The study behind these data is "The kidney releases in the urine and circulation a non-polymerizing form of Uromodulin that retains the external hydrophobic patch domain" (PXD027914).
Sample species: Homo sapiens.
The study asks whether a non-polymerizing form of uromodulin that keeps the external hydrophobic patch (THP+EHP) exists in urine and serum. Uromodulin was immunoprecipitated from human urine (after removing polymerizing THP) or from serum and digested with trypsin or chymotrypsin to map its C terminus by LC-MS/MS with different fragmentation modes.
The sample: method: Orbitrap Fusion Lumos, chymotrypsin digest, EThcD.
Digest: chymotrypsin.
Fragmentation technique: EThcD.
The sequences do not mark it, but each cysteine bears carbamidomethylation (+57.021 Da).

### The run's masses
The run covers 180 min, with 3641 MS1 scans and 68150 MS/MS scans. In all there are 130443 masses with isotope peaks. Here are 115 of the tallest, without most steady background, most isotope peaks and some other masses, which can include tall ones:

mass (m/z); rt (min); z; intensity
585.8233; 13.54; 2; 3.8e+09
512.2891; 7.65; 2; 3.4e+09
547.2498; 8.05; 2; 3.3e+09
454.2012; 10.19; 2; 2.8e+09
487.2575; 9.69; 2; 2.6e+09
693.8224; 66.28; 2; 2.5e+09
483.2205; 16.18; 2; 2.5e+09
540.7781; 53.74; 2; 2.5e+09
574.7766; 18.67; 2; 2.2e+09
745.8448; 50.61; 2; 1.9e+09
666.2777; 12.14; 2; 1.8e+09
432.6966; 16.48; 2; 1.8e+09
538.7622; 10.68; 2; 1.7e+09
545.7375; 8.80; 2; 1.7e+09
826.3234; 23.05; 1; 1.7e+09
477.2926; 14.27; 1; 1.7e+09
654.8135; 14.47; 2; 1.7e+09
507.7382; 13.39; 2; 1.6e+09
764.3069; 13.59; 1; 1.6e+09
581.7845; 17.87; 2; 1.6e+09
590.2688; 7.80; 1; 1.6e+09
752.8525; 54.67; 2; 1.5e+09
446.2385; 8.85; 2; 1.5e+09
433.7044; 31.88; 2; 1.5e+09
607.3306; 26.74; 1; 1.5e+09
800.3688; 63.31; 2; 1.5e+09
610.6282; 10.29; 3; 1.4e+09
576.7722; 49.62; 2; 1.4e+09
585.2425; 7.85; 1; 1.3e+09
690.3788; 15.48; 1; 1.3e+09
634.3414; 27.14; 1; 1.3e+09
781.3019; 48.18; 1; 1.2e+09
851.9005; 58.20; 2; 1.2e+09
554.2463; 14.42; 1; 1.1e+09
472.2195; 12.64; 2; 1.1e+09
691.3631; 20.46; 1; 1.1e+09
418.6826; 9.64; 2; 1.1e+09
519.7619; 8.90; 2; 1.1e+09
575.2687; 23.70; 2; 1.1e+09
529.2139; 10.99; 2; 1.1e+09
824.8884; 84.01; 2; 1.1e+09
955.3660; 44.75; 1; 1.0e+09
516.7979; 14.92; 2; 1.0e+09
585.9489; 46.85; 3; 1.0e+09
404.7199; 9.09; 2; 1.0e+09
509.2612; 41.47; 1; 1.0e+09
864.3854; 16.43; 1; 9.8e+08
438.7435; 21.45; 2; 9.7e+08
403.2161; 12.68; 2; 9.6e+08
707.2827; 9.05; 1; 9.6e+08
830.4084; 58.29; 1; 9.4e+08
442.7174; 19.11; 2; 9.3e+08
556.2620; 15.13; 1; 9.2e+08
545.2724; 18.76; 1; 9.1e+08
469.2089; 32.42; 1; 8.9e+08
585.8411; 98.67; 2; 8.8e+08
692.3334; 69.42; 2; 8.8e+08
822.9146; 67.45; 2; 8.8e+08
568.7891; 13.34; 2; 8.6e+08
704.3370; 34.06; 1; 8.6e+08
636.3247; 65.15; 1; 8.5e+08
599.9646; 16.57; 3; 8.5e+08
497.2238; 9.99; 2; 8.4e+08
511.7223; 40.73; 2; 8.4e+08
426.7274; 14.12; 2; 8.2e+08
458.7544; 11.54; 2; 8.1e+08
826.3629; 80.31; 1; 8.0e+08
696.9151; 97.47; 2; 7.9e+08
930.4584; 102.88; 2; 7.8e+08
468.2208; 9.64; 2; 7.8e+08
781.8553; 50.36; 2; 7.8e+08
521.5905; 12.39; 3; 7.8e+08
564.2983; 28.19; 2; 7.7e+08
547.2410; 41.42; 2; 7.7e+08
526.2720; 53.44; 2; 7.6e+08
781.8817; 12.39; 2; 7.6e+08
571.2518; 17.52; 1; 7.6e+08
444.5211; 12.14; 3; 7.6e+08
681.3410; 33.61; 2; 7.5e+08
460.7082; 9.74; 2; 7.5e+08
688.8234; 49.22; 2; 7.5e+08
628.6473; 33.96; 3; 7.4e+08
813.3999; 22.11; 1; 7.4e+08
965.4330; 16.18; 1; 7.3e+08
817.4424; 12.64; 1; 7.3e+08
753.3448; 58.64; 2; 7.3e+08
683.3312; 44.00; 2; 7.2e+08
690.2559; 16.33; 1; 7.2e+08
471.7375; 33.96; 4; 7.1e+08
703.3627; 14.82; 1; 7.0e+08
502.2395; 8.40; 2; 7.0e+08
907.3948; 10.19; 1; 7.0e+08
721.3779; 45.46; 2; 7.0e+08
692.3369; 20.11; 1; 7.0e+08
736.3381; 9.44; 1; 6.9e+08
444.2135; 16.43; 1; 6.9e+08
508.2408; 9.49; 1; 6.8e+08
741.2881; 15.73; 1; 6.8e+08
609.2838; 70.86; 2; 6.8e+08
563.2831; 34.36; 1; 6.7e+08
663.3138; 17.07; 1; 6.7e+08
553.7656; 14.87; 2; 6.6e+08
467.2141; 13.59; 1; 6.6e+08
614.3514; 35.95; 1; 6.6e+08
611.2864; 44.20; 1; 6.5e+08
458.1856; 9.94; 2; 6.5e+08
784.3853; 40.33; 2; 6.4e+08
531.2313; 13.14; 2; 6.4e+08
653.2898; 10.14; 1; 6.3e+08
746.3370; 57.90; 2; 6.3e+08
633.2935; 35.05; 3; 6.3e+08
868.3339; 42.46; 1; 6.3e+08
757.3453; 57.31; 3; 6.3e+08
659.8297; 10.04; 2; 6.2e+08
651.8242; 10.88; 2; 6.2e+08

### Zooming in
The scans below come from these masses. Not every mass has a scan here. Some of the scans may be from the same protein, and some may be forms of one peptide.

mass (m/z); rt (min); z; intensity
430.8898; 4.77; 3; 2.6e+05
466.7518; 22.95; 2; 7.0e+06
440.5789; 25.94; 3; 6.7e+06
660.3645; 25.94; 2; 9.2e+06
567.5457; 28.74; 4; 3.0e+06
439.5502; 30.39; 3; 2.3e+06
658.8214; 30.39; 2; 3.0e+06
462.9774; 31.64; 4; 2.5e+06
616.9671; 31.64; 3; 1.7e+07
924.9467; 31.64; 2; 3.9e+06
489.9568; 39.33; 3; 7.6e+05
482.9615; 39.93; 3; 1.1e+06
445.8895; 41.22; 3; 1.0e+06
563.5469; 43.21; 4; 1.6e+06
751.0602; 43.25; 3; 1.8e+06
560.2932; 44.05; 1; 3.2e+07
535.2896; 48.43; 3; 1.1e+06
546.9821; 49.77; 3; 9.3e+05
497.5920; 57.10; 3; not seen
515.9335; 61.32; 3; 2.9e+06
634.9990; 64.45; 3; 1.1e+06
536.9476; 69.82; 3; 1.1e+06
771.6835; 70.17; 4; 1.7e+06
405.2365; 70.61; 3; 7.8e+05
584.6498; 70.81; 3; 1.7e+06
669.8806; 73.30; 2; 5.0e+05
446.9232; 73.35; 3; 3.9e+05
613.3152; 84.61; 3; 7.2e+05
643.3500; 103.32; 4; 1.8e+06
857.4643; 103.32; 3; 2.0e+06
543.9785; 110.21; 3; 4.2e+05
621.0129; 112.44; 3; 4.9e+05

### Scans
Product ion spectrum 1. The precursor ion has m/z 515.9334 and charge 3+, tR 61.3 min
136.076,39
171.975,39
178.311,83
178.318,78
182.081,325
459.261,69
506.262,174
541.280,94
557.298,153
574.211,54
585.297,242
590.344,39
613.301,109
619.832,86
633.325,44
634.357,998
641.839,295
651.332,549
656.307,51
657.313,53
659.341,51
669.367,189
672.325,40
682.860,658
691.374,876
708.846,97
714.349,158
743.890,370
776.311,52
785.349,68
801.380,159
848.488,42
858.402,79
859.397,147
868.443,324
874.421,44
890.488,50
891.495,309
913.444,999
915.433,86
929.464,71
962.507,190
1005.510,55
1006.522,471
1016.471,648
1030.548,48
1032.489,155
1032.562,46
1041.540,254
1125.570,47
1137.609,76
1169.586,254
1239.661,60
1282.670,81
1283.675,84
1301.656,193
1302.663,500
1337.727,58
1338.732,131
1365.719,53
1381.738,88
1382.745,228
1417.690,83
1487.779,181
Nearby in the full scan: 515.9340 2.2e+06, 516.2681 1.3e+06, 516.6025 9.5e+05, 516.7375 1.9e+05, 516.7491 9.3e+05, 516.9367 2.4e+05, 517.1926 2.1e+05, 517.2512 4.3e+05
What each peak is: 182.08 y1, 557.30 y4, 672.33 y5, 929.46 y7, 659.34 y10++, 541.28 z4, 656.31 z5, 785.35 z6, 913.44 z7, 1041.54 z8, 1301.66 z10, 651.33 z10++, 708.85 z11++, 633.33 b10++, 682.86 b11++, 506.26 c4, 634.36 c5, 891.50 c7, 1006.52 c8, 1169.59 c9, 585.30 c9++, 1282.67 c10, 641.84 c10++, 1381.74 c11, 691.37 c11++, 657.31 z5+H, 1302.66 z10+H, 1417.69 z11+H, 890.49 c7-H, 1005.51 c8-H, 136.08 Y immonium, 1283.68 c10 isotope
Match: IDYPKKEDYIVY
Confidence in the match: very strong
Not ruled out: nothing close

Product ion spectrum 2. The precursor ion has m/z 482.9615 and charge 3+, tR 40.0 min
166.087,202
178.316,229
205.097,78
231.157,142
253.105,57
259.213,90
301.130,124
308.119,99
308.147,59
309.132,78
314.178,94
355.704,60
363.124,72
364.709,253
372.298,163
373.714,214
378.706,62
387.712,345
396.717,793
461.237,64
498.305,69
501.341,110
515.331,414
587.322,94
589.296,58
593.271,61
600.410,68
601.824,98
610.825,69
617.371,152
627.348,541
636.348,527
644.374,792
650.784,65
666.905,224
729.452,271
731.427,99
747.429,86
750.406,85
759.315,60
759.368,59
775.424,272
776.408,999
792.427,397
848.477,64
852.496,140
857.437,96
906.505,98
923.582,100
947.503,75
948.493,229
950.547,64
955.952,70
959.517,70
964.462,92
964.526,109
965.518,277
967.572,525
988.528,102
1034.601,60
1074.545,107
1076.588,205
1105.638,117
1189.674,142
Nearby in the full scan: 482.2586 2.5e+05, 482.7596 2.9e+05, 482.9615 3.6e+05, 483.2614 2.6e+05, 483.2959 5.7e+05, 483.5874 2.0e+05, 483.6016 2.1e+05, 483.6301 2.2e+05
What each peak is: 501.34 y5, 848.48 z8, 1076.59 z10, 1189.67 z11, 259.21 c2, 372.30 c3, 600.41 c5, 729.45 c6, 1034.60 c9, 1105.64 c10, 617.37 c11++, 666.91 c12++
Match: KLLEVEHPAAKVL
Confidence in the match: strong
Not ruled out: nothing close

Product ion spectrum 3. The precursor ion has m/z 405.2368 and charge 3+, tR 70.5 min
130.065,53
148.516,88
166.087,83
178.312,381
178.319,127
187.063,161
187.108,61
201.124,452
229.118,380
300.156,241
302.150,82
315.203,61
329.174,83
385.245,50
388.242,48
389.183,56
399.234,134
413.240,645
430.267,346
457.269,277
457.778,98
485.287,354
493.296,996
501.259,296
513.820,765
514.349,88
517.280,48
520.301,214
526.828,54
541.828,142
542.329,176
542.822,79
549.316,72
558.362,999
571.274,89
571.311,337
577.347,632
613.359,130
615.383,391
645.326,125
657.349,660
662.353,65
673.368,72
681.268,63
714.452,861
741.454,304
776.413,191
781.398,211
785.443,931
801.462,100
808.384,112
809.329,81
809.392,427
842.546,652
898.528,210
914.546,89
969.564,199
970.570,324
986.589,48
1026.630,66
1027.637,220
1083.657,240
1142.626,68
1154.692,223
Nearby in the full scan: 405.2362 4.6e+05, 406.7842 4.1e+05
What each peak is: 302.15 y2, 389.18 y3, 517.28 y4, 673.37 y6, 801.46 y7, 914.55 y8, 457.78 y8++, 493.30 y9++, 501.26 z4, 657.35 z6, 329.17 z6++, 785.44 z7, 898.53 z8, 969.56 z9, 485.29 z9++, 541.83 z10++, 229.12 b2, 300.16 b3, 413.24 b4, 430.27 c4, 558.36 c5, 615.38 c6, 714.45 c7, 842.55 c8, 1026.63 c10, 513.82 c10++, 970.57 z9+H, 1083.66 z10+H, 201.12 a2, 385.25 a4, 399.23 parent-H2O+++, 315.20 internal VKS, 542.33 z10++ isotope
Match: DLAIKGVKSPW
Confidence in the match: very strong
Not ruled out: nothing close

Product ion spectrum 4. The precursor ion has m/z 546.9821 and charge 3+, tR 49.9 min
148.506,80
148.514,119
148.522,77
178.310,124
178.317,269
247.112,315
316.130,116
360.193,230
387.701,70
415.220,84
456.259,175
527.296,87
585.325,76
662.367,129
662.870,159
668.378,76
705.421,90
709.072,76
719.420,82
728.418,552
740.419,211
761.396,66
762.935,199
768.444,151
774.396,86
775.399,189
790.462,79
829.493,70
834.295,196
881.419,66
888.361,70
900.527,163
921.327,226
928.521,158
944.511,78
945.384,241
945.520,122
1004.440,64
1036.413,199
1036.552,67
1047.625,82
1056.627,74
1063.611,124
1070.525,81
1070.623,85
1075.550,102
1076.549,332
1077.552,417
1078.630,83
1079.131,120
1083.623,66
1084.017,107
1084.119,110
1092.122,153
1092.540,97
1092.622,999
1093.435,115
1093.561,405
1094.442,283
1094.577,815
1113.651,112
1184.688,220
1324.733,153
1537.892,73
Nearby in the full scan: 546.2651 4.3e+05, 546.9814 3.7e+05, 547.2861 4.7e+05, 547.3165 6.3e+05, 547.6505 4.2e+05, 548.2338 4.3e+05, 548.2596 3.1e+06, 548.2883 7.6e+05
What each peak is: 456.26 z4, 527.30 z5, 740.42 z7, 662.37 z13++, 768.44 z15++, 415.22 b4, 829.49 c8, 900.53 c9, 1056.63 c10, 1113.65 c11, 1184.69 c12, 705.42 c14++, 762.94 c15++, 585.33 z6+H, 1324.73 z13+H, 662.87 z13++ isotope
Match: SLVDRVAAARGAKPDL
Confidence in the match: very strong
Not ruled out: nothing close

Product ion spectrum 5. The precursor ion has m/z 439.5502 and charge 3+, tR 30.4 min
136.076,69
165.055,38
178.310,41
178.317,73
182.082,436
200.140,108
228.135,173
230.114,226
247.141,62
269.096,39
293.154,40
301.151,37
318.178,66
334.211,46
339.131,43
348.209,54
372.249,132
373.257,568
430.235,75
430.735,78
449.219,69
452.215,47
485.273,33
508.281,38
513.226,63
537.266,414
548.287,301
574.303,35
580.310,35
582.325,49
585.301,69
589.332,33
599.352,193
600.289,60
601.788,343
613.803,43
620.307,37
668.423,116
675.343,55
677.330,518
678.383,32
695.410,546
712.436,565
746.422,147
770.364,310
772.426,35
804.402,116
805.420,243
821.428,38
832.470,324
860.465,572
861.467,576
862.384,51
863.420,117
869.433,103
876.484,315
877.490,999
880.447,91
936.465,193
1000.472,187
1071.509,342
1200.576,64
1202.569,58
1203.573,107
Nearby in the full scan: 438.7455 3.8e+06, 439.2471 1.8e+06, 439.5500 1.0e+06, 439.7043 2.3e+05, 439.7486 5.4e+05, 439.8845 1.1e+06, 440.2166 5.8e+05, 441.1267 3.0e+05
What each peak is: 513.23 z4, 770.36 z6, 869.43 z7, 1000.47 z8, 1071.51 z9, 600.29 z10++, 230.11 b2, 301.15 b3, 247.14 c2, 318.18 c3, 449.22 c4, 548.29 c5, 677.33 c6, 805.42 c7, 936.47 c8, 537.27 c9++, 1202.57 c10, 601.79 c10++, 1200.58 z10+H
Match: TQAMVEKMHEL
Confidence in the match: very strong
Not ruled out: nothing close

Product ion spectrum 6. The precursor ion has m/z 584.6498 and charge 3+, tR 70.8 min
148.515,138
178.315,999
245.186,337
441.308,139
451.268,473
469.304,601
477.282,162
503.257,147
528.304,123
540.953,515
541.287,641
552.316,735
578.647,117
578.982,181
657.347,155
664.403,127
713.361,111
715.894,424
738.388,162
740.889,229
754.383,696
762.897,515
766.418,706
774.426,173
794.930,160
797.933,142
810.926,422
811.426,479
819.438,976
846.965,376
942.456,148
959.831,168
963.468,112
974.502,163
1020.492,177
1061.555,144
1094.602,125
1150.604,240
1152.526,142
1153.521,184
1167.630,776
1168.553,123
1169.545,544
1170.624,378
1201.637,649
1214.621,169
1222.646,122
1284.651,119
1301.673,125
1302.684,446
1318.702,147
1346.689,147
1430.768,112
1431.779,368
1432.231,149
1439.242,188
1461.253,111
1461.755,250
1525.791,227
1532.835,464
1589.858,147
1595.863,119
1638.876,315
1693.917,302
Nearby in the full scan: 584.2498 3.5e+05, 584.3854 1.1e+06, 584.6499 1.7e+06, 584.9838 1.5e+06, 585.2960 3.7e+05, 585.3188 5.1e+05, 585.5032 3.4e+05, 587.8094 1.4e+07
What each peak is: 245.19 y2, 441.31 y4, 1061.56 y9, 1318.70 y11, 774.43 y13++, 1201.64 z10, 1302.68 z11, 1430.77 z12, 715.89 z12++, 766.42 z13++, 794.93 z14++, 754.38 b13++, 810.93 b14++, 451.27 c4, 552.32 c5, 1214.62 c10, 713.36 c12++, 762.90 c13++, 819.44 c14++, 1301.67 y11-NH3, 1431.78 z12+H, 1532.84 z13+H, 1589.86 z14+H, 578.65 parent-H2O+++, 578.98 parent-H2O+++ isotope, 811.43 b14++ isotope
Match: FGTKTRYEDVNPVLL
Confidence in the match: very strong
Not ruled out: nothing close

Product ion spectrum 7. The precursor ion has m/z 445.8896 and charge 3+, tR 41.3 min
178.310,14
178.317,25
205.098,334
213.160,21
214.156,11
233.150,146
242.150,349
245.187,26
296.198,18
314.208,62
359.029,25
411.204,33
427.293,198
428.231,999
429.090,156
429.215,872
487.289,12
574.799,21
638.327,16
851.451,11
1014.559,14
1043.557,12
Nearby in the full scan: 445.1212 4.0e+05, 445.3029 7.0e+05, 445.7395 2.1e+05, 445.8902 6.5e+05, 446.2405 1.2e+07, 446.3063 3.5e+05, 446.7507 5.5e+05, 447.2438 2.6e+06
What each peak is: none
Match: unknown

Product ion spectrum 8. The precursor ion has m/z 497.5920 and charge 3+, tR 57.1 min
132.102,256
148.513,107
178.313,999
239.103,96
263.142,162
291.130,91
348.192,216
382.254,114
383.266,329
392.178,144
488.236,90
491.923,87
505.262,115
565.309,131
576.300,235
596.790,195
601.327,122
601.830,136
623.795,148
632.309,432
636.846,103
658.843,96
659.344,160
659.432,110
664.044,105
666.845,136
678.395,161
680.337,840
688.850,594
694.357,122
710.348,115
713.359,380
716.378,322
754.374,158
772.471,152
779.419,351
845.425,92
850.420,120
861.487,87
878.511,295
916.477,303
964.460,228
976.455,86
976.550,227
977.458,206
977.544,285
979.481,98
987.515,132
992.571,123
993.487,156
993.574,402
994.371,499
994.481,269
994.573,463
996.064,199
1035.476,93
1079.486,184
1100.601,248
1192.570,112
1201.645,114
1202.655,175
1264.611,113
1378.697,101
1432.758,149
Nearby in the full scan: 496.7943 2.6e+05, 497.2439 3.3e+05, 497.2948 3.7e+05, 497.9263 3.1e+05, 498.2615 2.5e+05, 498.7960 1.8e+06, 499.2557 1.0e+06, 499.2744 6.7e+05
What each peak is: 132.10 y1, 666.85 y12++, 779.42 z7, 916.48 z8, 987.52 z9, 1100.60 z10, 1201.65 z11, 601.33 z11++, 658.84 z12++, 694.36 z13++, 488.24 b5, 623.80 b12++, 680.34 b13++, 291.13 c3, 392.18 c4, 505.26 c5, 576.30 c6, 713.36 c7, 850.42 c8, 964.46 c9, 1079.49 c10, 1192.57 c11, 596.79 c11++, 632.31 c12++, 688.85 c13++, 1202.66 z11+H, 601.83 z11++ isotope
Match: SADTLAHHNDIALL
Confidence in the match: very strong
Not ruled out: nothing close

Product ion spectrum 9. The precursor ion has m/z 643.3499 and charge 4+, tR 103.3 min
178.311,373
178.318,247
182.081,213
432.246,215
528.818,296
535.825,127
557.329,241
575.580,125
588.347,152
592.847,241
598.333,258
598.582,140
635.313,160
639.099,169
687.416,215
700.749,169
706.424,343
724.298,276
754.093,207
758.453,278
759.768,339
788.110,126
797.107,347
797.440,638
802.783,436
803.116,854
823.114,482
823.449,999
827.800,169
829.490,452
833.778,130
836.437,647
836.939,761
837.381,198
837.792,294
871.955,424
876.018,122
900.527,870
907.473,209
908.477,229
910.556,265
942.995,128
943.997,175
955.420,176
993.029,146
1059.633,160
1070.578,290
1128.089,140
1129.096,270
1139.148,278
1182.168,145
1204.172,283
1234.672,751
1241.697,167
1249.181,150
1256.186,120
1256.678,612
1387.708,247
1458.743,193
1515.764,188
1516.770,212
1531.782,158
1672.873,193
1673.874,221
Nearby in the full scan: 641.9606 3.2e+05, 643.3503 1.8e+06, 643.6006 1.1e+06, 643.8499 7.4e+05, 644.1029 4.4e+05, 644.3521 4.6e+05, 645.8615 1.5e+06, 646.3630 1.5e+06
Against scan 4, the neutral mass is about 931.45 Da heavier. Recurring here: that scan's c8 and c9. Moved by the same mass, divided by the ion's charge: scan 4's z4 to 1387.71 (z12 here), z5 to 1458.74 (z13 here), z13++ to 1128.09 (z21++ here).
What each peak is: 182.08 y1, 724.30 y6, 837.38 y7, 1531.78 y14, 1387.71 z12, 1458.74 z13, 1515.76 z14, 836.44 z15++, 871.96 z16++, 907.47 z17++, 943.00 z18++, 1070.58 z20++, 1128.09 z21++, 823.11 z23+++, 700.75 b21+++, 754.09 b22+++, 797.11 b23+++, 432.25 c4, 588.35 c5, 687.42 c6, 758.45 c7, 829.49 c8, 900.53 c9, 528.82 c10++, 557.33 c11++, 592.85 c12++, 876.02 c17++, 706.42 c21+++, 1139.15 c22++, 759.77 c22+++, 802.78 c23+++, 1516.77 z14+H, 1672.87 z15+H, 639.10 parent-NH3++++, 797.44 b23+++ isotope, 803.12 c23+++ isotope, 823.45 z23+++ isotope, 836.94 z15++ isotope, 1673.87 z15+H isotope
Match: SLVDRVAAARGAKPDLILGPVCEY
Confidence in the match: very strong
Not ruled out: nothing close

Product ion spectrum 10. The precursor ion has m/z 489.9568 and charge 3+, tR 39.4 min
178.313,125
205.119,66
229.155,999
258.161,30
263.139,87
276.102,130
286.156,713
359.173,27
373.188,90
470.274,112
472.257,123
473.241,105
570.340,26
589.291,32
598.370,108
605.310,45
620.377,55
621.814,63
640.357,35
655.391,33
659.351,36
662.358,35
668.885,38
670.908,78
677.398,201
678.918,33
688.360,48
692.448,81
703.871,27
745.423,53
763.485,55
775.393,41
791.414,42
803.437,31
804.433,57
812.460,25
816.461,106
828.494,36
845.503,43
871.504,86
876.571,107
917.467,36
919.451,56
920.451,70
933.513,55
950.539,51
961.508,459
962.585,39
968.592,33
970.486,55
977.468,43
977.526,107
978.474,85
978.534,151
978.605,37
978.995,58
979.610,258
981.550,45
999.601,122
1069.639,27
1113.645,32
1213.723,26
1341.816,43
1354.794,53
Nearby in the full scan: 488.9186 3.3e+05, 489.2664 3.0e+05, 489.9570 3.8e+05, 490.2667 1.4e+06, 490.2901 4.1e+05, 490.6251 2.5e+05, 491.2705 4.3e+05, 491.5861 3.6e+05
What each peak is: 678.92 y12++, 871.50 z8, 999.60 z9, 1113.65 z10, 670.91 z12++, 668.89 b12++, 470.27 c4, 598.37 c5, 968.59 c8, 1069.64 c9, 620.38 c11++, 677.40 c12++, 1213.72 z11+H, 1341.82 z12+H
Match: (pyro)-QKVNKKLETAVNL
Confidence in the match: strong
Not ruled out: nothing close

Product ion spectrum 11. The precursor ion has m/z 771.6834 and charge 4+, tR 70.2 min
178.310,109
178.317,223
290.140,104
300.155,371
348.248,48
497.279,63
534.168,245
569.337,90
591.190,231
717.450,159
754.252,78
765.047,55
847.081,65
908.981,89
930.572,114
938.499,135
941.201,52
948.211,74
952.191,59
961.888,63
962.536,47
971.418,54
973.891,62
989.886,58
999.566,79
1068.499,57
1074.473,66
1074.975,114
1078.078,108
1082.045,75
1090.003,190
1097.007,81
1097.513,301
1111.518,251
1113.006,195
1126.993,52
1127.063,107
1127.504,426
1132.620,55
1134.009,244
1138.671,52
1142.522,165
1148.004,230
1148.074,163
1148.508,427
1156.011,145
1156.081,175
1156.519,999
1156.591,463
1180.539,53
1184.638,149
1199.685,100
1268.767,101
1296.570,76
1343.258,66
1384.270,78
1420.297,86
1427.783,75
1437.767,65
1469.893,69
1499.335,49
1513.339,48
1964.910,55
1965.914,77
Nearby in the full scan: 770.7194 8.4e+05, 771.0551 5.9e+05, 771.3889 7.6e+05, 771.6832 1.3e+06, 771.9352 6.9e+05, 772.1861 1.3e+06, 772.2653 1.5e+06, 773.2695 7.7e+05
What each peak is: none
Match: no reliable match

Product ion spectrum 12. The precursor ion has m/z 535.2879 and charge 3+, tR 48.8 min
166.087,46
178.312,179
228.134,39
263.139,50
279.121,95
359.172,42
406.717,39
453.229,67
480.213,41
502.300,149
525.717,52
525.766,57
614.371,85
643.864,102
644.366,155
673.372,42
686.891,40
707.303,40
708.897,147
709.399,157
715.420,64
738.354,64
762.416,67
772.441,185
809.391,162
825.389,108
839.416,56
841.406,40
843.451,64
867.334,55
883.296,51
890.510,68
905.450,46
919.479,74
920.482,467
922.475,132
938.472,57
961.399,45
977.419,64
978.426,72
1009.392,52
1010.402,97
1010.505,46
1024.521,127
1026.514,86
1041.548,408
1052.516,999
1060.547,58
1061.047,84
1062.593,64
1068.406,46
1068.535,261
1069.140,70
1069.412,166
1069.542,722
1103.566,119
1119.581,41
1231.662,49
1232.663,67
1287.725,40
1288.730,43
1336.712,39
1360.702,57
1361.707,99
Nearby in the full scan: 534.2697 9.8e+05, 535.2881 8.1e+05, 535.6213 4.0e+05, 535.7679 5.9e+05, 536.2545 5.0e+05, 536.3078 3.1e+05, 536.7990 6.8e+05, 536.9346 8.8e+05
What each peak is: 359.17 y3, 1119.58 y10, 843.45 z8, 1103.57 z10, 1231.66 z11, 1360.70 z12, 228.13 b2, 502.30 c4, 762.42 c6, 890.51 c7, 1062.59 c9, 708.90 c13++, 1232.66 z11+H, 1361.71 z12+H, 709.40 c13++ isotope
Match: VQEKYPKATLSPGW
Confidence in the match: strong
Not ruled out: nothing close

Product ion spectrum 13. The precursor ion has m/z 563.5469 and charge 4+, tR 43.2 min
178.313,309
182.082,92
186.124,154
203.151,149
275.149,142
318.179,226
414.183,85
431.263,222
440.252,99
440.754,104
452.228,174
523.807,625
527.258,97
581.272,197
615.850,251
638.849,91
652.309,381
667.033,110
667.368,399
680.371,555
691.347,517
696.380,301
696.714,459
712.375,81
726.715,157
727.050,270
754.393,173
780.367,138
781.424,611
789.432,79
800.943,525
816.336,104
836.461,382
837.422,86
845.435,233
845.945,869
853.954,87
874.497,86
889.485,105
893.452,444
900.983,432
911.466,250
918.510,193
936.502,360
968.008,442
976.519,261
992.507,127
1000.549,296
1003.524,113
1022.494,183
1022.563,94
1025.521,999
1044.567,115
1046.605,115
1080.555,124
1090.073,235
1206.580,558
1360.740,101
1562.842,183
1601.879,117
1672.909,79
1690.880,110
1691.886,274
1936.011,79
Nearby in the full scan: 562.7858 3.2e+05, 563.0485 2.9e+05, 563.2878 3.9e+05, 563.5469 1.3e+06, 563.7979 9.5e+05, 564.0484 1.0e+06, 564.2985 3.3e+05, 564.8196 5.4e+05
What each peak is: 182.08 y1, 789.43 y14++, 853.95 y15++, 452.23 z4, 581.27 z5, 652.31 z6, 780.37 z7, 893.45 z8, 1022.49 z9, 1206.58 z11, 781.42 z14++, 1690.88 z15, 845.95 z15++, 911.47 z16++, 968.01 z17++, 1025.52 z18++, 726.72 z19+++, 186.12 b2, 203.15 c2, 318.18 c3, 431.26 c4, 691.35 c6, 918.51 c8, 1046.61 c9, 523.81 c9++, 615.85 c11++, 680.37 c12++, 800.94 c14++, 836.46 c15++, 900.98 c16++, 936.50 c17++, 1000.55 c18++, 667.37 c18+++, 696.38 c19+++, 845.44 y15-NH3++, 1562.84 z14+H, 1691.89 z15+H, 1936.01 z17+H, 696.71 c19+++ isotope, 727.05 z19+++ isotope
Match: GKDLMEKVKSPELQAEAKSY
Confidence in the match: very strong
Not ruled out: nothing close

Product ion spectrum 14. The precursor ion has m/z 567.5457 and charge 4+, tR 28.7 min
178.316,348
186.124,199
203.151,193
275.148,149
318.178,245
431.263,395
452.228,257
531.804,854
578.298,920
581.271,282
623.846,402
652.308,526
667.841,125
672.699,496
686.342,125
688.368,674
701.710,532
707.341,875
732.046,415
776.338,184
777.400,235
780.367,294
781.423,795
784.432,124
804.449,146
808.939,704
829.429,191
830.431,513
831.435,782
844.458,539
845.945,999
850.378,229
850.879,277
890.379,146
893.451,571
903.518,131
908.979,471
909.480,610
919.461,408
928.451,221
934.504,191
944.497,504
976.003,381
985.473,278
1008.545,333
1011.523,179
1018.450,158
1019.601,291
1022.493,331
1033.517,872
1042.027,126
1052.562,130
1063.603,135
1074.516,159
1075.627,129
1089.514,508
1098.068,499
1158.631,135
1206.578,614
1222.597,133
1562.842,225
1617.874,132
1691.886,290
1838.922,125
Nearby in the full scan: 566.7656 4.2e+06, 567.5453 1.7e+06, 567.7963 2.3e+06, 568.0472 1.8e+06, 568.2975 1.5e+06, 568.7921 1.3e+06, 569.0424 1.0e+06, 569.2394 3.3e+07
Compared with scan 13, the neutral mass is about 16.00 Da heavier. Recurring here: scan 13's z5, z6, z7, z8, z9, z11, z14++ and z15++. Moved by the same mass, divided by the ion's charge: that scan's c6 to 707.34, c8 to 934.50, c9++ to 531.80, c11++ to 623.85, c12++ to 688.37.
What each peak is: 1222.60 y11, 452.23 z4, 581.27 z5, 652.31 z6, 780.37 z7, 893.45 z8, 1022.49 z9, 1206.58 z11, 667.84 z12++, 781.42 z14++, 845.95 z15++, 919.46 z16++, 976.00 z17++, 1033.52 z18++, 732.05 z19+++, 186.12 b2, 203.15 c2, 318.18 c3, 431.26 c4, 578.30 c5, 707.34 c6, 934.50 c8, 531.80 c9++, 623.85 c11++, 688.37 c12++, 808.94 c14++, 844.46 c15++, 908.98 c16++, 944.50 c17++, 1008.55 c18++, 672.70 c18+++, 701.71 c19+++, 1562.84 z14+H, 1691.89 z15+H, 1838.92 z16+H, 909.48 c16++ isotope
Match: GKDLM(ox)EKVKSPELQAEAKSY
Confidence in the match: very strong
Not ruled out: nothing close

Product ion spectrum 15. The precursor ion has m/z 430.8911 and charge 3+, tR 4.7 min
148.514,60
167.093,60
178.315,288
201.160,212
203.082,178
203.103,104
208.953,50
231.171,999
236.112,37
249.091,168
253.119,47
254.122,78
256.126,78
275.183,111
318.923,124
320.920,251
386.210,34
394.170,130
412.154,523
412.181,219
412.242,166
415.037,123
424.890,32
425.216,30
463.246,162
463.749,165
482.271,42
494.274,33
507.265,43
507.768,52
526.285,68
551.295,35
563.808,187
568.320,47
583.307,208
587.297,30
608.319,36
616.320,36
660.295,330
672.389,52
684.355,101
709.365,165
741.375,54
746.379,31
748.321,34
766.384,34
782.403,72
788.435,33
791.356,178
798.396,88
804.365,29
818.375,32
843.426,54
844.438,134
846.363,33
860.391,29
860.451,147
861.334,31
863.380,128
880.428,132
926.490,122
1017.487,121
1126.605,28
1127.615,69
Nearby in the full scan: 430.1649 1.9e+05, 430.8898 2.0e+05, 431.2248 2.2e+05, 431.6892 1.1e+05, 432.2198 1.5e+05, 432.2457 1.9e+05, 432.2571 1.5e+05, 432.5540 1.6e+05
What each peak is: 782.40 y8, 494.27 z4, 551.30 z5, 608.32 z6, 709.37 z7, 766.38 z8, 880.43 z9, 1017.49 z10, 587.30 z11++, 275.18 c2, 412.24 c3, 526.29 c4, 583.31 c5, 684.36 c6, 741.38 c7, 798.40 c8, 926.49 c9, 463.75 c9++, 507.27 c10++, 1126.61 c11, 563.81 c11++, 424.89 parent-H2O+++, 425.22 parent-NH3+++, 507.77 c10++ isotope
Match: TRHNGTGGKSIY
Confidence in the match: very strong
Not ruled out: nothing close

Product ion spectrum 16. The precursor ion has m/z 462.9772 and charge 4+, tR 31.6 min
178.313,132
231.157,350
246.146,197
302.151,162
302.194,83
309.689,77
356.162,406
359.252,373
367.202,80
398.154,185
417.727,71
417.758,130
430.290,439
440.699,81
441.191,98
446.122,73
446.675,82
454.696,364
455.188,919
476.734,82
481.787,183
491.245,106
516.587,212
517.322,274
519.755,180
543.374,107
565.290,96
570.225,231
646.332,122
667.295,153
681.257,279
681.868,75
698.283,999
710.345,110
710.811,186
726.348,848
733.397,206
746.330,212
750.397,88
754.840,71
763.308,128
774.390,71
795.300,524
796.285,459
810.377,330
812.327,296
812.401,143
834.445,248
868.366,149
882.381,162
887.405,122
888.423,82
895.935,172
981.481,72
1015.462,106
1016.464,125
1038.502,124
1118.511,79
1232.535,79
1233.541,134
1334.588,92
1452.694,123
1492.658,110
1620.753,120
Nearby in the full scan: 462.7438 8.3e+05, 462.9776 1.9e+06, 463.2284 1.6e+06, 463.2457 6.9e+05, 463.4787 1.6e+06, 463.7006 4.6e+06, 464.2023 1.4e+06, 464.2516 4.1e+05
What each peak is: 302.15 y2, 812.40 z6, 1016.46 z8, 1232.54 z10, 667.30 z11++, 710.81 z12++, 746.33 z13++, 810.38 z14++, 516.59 b14+++, 231.16 c2, 359.25 c3, 430.29 c4, 517.32 c5, 309.69 c6++, 733.40 c7, 367.20 c7++, 834.45 c8, 417.73 c8++, 981.48 c9, 491.25 c9++, 1038.50 c10, 519.76 c10++, 646.33 c12++, 726.35 c13++, 1118.51 z9+H, 1233.54 z10+H, 1334.59 z11+H, 1492.66 z13+H, 1620.75 z14+H
Match: RGKASTDTM(ox)GRPCLPW
Confidence in the match: very strong
Not ruled out: nothing close

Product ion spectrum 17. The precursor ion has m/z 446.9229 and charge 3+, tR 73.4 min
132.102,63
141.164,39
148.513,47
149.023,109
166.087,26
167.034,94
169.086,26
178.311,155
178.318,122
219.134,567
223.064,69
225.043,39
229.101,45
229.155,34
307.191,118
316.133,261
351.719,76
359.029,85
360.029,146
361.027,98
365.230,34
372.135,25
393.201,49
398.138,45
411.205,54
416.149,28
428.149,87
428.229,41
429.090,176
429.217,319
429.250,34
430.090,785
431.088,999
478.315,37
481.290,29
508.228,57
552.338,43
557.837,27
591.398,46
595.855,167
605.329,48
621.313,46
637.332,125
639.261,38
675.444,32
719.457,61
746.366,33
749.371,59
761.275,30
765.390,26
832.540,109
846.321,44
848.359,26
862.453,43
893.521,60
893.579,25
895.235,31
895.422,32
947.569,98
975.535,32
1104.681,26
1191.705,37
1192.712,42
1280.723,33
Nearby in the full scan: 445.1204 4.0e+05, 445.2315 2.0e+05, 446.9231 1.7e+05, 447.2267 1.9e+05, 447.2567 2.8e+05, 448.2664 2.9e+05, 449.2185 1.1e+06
What each peak is: 166.09 y1, 637.33 y5, 765.39 y6, 393.20 z3, 508.23 z4, 621.31 z5, 749.37 z6, 862.45 z7, 975.54 z8, 605.33 z10++, 351.72 b6++, 365.23 c3, 478.32 c4, 591.40 c5, 719.46 c6, 832.54 c7, 947.57 c8, 552.34 c9++, 595.86 c10++
Match: LHPIIQIDRSF
Confidence in the match: very strong
Not ruled out: nothing close

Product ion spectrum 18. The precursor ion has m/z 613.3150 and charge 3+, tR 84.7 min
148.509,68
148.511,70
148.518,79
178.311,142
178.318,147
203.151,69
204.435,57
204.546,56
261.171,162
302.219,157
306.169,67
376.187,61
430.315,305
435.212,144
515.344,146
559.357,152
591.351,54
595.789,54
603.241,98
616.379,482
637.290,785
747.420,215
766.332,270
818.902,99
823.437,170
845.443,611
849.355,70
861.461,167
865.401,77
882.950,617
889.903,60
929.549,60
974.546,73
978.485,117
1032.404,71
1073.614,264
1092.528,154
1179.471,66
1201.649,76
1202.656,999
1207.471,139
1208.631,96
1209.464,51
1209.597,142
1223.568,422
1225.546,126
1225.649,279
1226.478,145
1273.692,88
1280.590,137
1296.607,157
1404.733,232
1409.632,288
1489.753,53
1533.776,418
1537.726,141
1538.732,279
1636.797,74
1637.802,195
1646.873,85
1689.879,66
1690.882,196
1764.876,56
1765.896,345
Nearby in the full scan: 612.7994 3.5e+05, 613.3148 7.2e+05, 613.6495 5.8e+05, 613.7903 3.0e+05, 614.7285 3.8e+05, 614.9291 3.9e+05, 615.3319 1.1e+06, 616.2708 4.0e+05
What each peak is: 1296.61 y11, 306.17 z2, 435.21 z3, 637.29 z5, 766.33 z6, 865.40 z7, 978.49 z8, 1092.53 z9, 1223.57 z10, 1280.59 z11, 1409.63 z12, 1537.73 z13, 1636.80 z14, 818.90 z14++, 1764.88 z15, 882.95 z15++, 203.15 c2, 302.22 c3, 430.32 c4, 559.36 c5, 616.38 c6, 747.42 c7, 861.46 c8, 974.55 c9, 1073.61 c10, 1202.66 c11, 1273.69 c12, 1404.73 c13, 1533.78 c14, 1689.88 c15, 845.44 c15++, 1538.73 z13+H, 1637.80 z14+H, 1765.90 z15+H, 1201.65 c11-H
Match: GKVKEGMNIVEAMERF
Confidence in the match: very strong
Not ruled out: nothing close

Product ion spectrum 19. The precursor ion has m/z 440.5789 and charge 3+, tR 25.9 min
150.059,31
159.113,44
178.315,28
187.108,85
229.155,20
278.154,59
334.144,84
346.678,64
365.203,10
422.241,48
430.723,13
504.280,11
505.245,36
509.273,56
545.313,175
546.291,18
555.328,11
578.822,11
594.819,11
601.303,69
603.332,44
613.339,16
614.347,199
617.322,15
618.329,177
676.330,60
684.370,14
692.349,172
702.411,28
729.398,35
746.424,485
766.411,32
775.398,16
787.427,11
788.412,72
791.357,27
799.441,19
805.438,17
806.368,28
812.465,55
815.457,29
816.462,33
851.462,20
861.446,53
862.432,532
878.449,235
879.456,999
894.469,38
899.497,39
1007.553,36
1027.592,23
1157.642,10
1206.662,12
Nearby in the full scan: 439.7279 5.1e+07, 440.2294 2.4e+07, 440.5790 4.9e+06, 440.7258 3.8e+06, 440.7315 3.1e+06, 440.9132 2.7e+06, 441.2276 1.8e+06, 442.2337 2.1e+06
What each peak is: 229.16 y2, 555.33 z5, 684.37 z6, 812.47 z7, 899.50 z8, 1027.59 z9, 578.82 z10++, 546.29 b9++, 594.82 b10++, 422.24 c3, 509.27 c4, 766.41 c6, 894.47 c7, 1007.55 c8, 504.28 c8++, 603.33 c10++, 1157.64 z10+H
Match: FEKSKEQLTPL
Confidence in the match: strong
Not ruled out: nothing close

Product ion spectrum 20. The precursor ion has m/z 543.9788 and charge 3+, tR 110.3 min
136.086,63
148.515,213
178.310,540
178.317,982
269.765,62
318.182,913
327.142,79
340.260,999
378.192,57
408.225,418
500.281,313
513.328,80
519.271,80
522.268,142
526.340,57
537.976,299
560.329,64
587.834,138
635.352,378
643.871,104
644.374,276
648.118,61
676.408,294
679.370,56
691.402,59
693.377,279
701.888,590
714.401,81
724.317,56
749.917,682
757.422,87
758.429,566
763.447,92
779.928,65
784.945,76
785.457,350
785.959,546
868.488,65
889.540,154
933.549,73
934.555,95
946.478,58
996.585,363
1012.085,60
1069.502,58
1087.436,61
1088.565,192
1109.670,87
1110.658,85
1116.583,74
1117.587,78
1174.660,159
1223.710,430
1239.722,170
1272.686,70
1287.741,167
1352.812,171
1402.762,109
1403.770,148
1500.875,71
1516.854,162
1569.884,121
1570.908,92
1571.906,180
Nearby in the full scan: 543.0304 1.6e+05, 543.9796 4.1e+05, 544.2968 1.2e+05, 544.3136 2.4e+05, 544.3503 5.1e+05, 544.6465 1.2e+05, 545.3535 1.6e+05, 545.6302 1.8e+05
What each peak is: 560.33 y5, 714.40 y7, 1239.72 y12, 868.49 z9, 996.59 z10, 1109.67 z11, 1223.71 z12, 676.41 z13++, 693.38 b13++, 749.92 b14++, 408.23 c3, 522.27 c4, 635.35 c5, 318.18 c5++, 763.45 c6, 933.55 c8, 1174.66 c11, 587.83 c11++, 1287.74 c12, 644.37 c12++, 1402.76 c13, 701.89 c13++, 758.43 c14++, 1352.81 z13+H, 537.98 parent-H2O+++, 1403.77 c13 isotope
Match: DFKNIKAVGPSLDLL
Confidence in the match: very strong
Not ruled out: nothing close

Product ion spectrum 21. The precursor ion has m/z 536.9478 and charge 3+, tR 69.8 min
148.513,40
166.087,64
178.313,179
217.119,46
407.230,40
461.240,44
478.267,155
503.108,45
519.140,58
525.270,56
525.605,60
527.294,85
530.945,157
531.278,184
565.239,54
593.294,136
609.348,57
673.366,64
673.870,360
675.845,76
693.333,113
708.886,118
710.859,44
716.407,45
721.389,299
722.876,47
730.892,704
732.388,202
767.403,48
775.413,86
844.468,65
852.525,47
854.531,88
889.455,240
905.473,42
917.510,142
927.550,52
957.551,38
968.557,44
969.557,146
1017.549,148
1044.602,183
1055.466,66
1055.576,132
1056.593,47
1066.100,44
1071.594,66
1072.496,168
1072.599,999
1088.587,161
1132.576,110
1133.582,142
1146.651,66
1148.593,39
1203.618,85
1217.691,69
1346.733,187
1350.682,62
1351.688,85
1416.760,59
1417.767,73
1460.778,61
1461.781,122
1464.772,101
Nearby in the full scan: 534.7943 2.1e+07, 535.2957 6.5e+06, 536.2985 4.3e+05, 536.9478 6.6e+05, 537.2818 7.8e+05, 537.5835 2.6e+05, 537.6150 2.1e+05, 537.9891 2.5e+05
What each peak is: 166.09 y1, 905.47 y8, 1148.59 y10, 565.24 z5, 693.33 z6, 889.46 z8, 1017.55 z9, 1132.58 z10, 1203.62 z11, 1350.68 z12, 675.85 z12++, 732.39 z13++, 461.24 b4, 407.23 c3, 478.27 c4, 593.29 c5, 721.39 c6, 917.51 c8, 1146.65 c10, 1217.69 c11, 609.35 c11++, 1346.73 c12, 673.87 c12++, 1460.78 c13, 730.89 c13++, 1461.78 y13-H2O, 1133.58 z10+H, 1351.69 z12+H, 1464.77 z13+H, 1044.60 c9-H, 530.95 parent-H2O+++, 531.28 parent-H2O+++ isotope
Match: ELFADKVPKTAENF
Confidence in the match: very strong
Not ruled out: nothing close

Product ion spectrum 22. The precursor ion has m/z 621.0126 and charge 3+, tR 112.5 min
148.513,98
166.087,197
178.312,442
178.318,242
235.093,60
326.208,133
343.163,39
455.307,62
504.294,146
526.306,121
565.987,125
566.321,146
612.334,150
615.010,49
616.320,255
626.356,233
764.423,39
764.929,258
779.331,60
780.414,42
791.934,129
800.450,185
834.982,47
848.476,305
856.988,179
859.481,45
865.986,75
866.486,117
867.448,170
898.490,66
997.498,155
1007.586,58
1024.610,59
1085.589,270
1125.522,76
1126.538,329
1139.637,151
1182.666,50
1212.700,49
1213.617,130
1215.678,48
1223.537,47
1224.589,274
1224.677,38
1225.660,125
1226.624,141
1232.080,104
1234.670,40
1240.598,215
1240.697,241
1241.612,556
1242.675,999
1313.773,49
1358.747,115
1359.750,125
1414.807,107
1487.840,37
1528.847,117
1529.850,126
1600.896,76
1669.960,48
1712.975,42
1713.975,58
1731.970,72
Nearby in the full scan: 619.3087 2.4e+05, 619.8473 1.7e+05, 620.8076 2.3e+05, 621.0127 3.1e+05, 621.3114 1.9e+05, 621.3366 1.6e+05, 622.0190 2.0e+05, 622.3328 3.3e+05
What each peak is: 166.09 y1, 859.48 z8, 1358.75 z12, 865.99 z15++, 791.93 b14++, 848.48 b15++, 504.29 c4, 1414.81 c12, 1528.85 c13, 764.93 c13++, 1712.98 c15, 856.99 c15++, 1359.75 z12+H, 1487.84 z13+H, 1731.97 z15+H, 615.01 parent-H2O+++, 866.49 z15++ isotope, 1529.85 c13 isotope, 1713.98 c15 isotope
Match: NFPKKELELQIGNALF
Confidence in the match: very strong
Not ruled out: nothing close

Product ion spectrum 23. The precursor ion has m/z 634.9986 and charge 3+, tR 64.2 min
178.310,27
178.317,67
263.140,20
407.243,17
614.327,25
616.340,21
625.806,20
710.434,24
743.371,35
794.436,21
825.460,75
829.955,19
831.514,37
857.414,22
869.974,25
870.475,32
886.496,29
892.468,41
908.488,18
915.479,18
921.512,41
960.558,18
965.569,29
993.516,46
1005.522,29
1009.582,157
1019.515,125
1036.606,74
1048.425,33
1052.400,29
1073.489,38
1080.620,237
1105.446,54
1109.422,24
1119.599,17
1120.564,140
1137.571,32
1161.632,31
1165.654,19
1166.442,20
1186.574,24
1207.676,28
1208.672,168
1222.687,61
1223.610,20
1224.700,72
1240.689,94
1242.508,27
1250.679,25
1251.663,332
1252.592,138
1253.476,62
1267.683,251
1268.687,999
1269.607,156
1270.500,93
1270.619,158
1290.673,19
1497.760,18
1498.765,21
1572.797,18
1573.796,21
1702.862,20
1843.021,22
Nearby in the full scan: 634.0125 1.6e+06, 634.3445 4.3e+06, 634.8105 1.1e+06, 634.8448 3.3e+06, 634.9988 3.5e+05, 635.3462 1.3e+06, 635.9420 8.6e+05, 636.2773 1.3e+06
What each peak is: 407.24 z3, 831.51 z7, 960.56 z8, 1161.63 z10, 1290.67 z11, 1573.80 z14, 915.48 z16++, 614.33 c6, 743.37 c7, 857.41 c8, 1073.49 c10, 1186.57 c11, 1497.76 c14, 869.97 c16++, 1572.80 y14-NH3, 1702.86 z15+H, 870.48 c16++ isotope, 1498.77 c14 isotope
Match: GKQEPGENSEILPTLKY
Confidence in the match: strong
Not ruled out: nothing close

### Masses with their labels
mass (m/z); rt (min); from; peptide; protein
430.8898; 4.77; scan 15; TRHNGTGGKSIY; PPIA
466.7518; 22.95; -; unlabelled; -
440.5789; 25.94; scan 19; FEKSKEQLTPL; APOA2
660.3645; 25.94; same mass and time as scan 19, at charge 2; FEKSKEQLTPL; APOA2
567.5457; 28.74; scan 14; GKDLM(ox)EKVKSPELQAEAKSY; APOA2
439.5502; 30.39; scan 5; TQAMVEKMHEL; FAM151A
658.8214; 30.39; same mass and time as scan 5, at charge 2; TQAMVEKMHEL; FAM151A
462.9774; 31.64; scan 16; RGKASTDTM(ox)GRPCLPW; PLAU
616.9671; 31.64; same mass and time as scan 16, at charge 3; RGKASTDTM(ox)GRPCLPW; PLAU
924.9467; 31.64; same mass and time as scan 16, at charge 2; RGKASTDTM(ox)GRPCLPW; PLAU
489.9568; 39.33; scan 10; (pyro)-QKVNKKLETAVNL; VDAC1
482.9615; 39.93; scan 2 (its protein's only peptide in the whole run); KLLEVEHPAAKVL; TCP1 (rests on one peptide)
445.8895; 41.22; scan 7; unlabelled; -
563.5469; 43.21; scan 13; GKDLMEKVKSPELQAEAKSY; APOA2
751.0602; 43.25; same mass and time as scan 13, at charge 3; GKDLMEKVKSPELQAEAKSY; APOA2
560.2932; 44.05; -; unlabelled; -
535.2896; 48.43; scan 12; VQEKYPKATLSPGW; FAM151A
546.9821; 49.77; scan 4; SLVDRVAAARGAKPDL; NPR3
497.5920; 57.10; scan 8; SADTLAHHNDIALL; PLAU
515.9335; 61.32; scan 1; IDYPKKEDYIVY; PLAU
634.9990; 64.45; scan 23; GKQEPGENSEILPTLKY; GPX3
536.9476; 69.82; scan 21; ELFADKVPKTAENF; PPIA
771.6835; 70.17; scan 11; unlabelled; -
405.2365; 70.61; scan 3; DLAIKGVKSPW; MINPP1
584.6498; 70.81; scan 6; FGTKTRYEDVNPVLL; MINPP1
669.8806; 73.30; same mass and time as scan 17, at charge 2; LHPIIQIDRSF; SERPINA7
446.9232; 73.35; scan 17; LHPIIQIDRSF; SERPINA7
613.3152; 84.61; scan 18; GKVKEGMNIVEAMERF; PPIA
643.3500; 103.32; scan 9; SLVDRVAAARGAKPDLILGPVCEY; NPR3
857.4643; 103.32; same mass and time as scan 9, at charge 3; SLVDRVAAARGAKPDLILGPVCEY; NPR3
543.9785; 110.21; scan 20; DFKNIKAVGPSLDLL; FAM151A
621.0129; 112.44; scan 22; NFPKKELELQIGNALF; SERPINA7

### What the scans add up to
- Scans 1, 8 and 16: 3 peptides of Urokinase-type plasminogen activator (PLAU, P00749). These scans cover residues 79-94, 227-238 and 266-279 of its 431 residues.
- Scans 3 and 6: 2 peptides of Multiple inositol polyphosphate phosphatase 1 (MINPP1, Q9UNW1). These scans cover residues 47-61 and 291-301 of its 487 residues.
- Scans 4 and 9: 2 peptides of Atrial natriuretic peptide receptor 3 (NPR3, P17342). These scans cover residues 115-138 of its 541 residues.
- Scans 5, 12 and 20: 3 peptides of Protein FAM151A (FAM151A, Q8WW52). These scans cover residues 143-157, 197-210 and 224-234 of its 585 residues.
- Scans 13, 14 and 19: 2 peptides of Apolipoprotein A-II (APOA2, P02652). These scans cover residues 45-75 of its 100 residues.
- Scans 15, 18 and 21: 3 peptides of Peptidyl-prolyl cis-trans isomerase A (PPIA, P62937). These scans cover residues 23-36, 68-79 and 130-145 of its 165 residues.
- Scans 17 and 22: 2 peptides of Thyroxine-binding globulin (SERPINA7, P05543). These scans cover residues 120-135 and 381-391 of its 415 residues.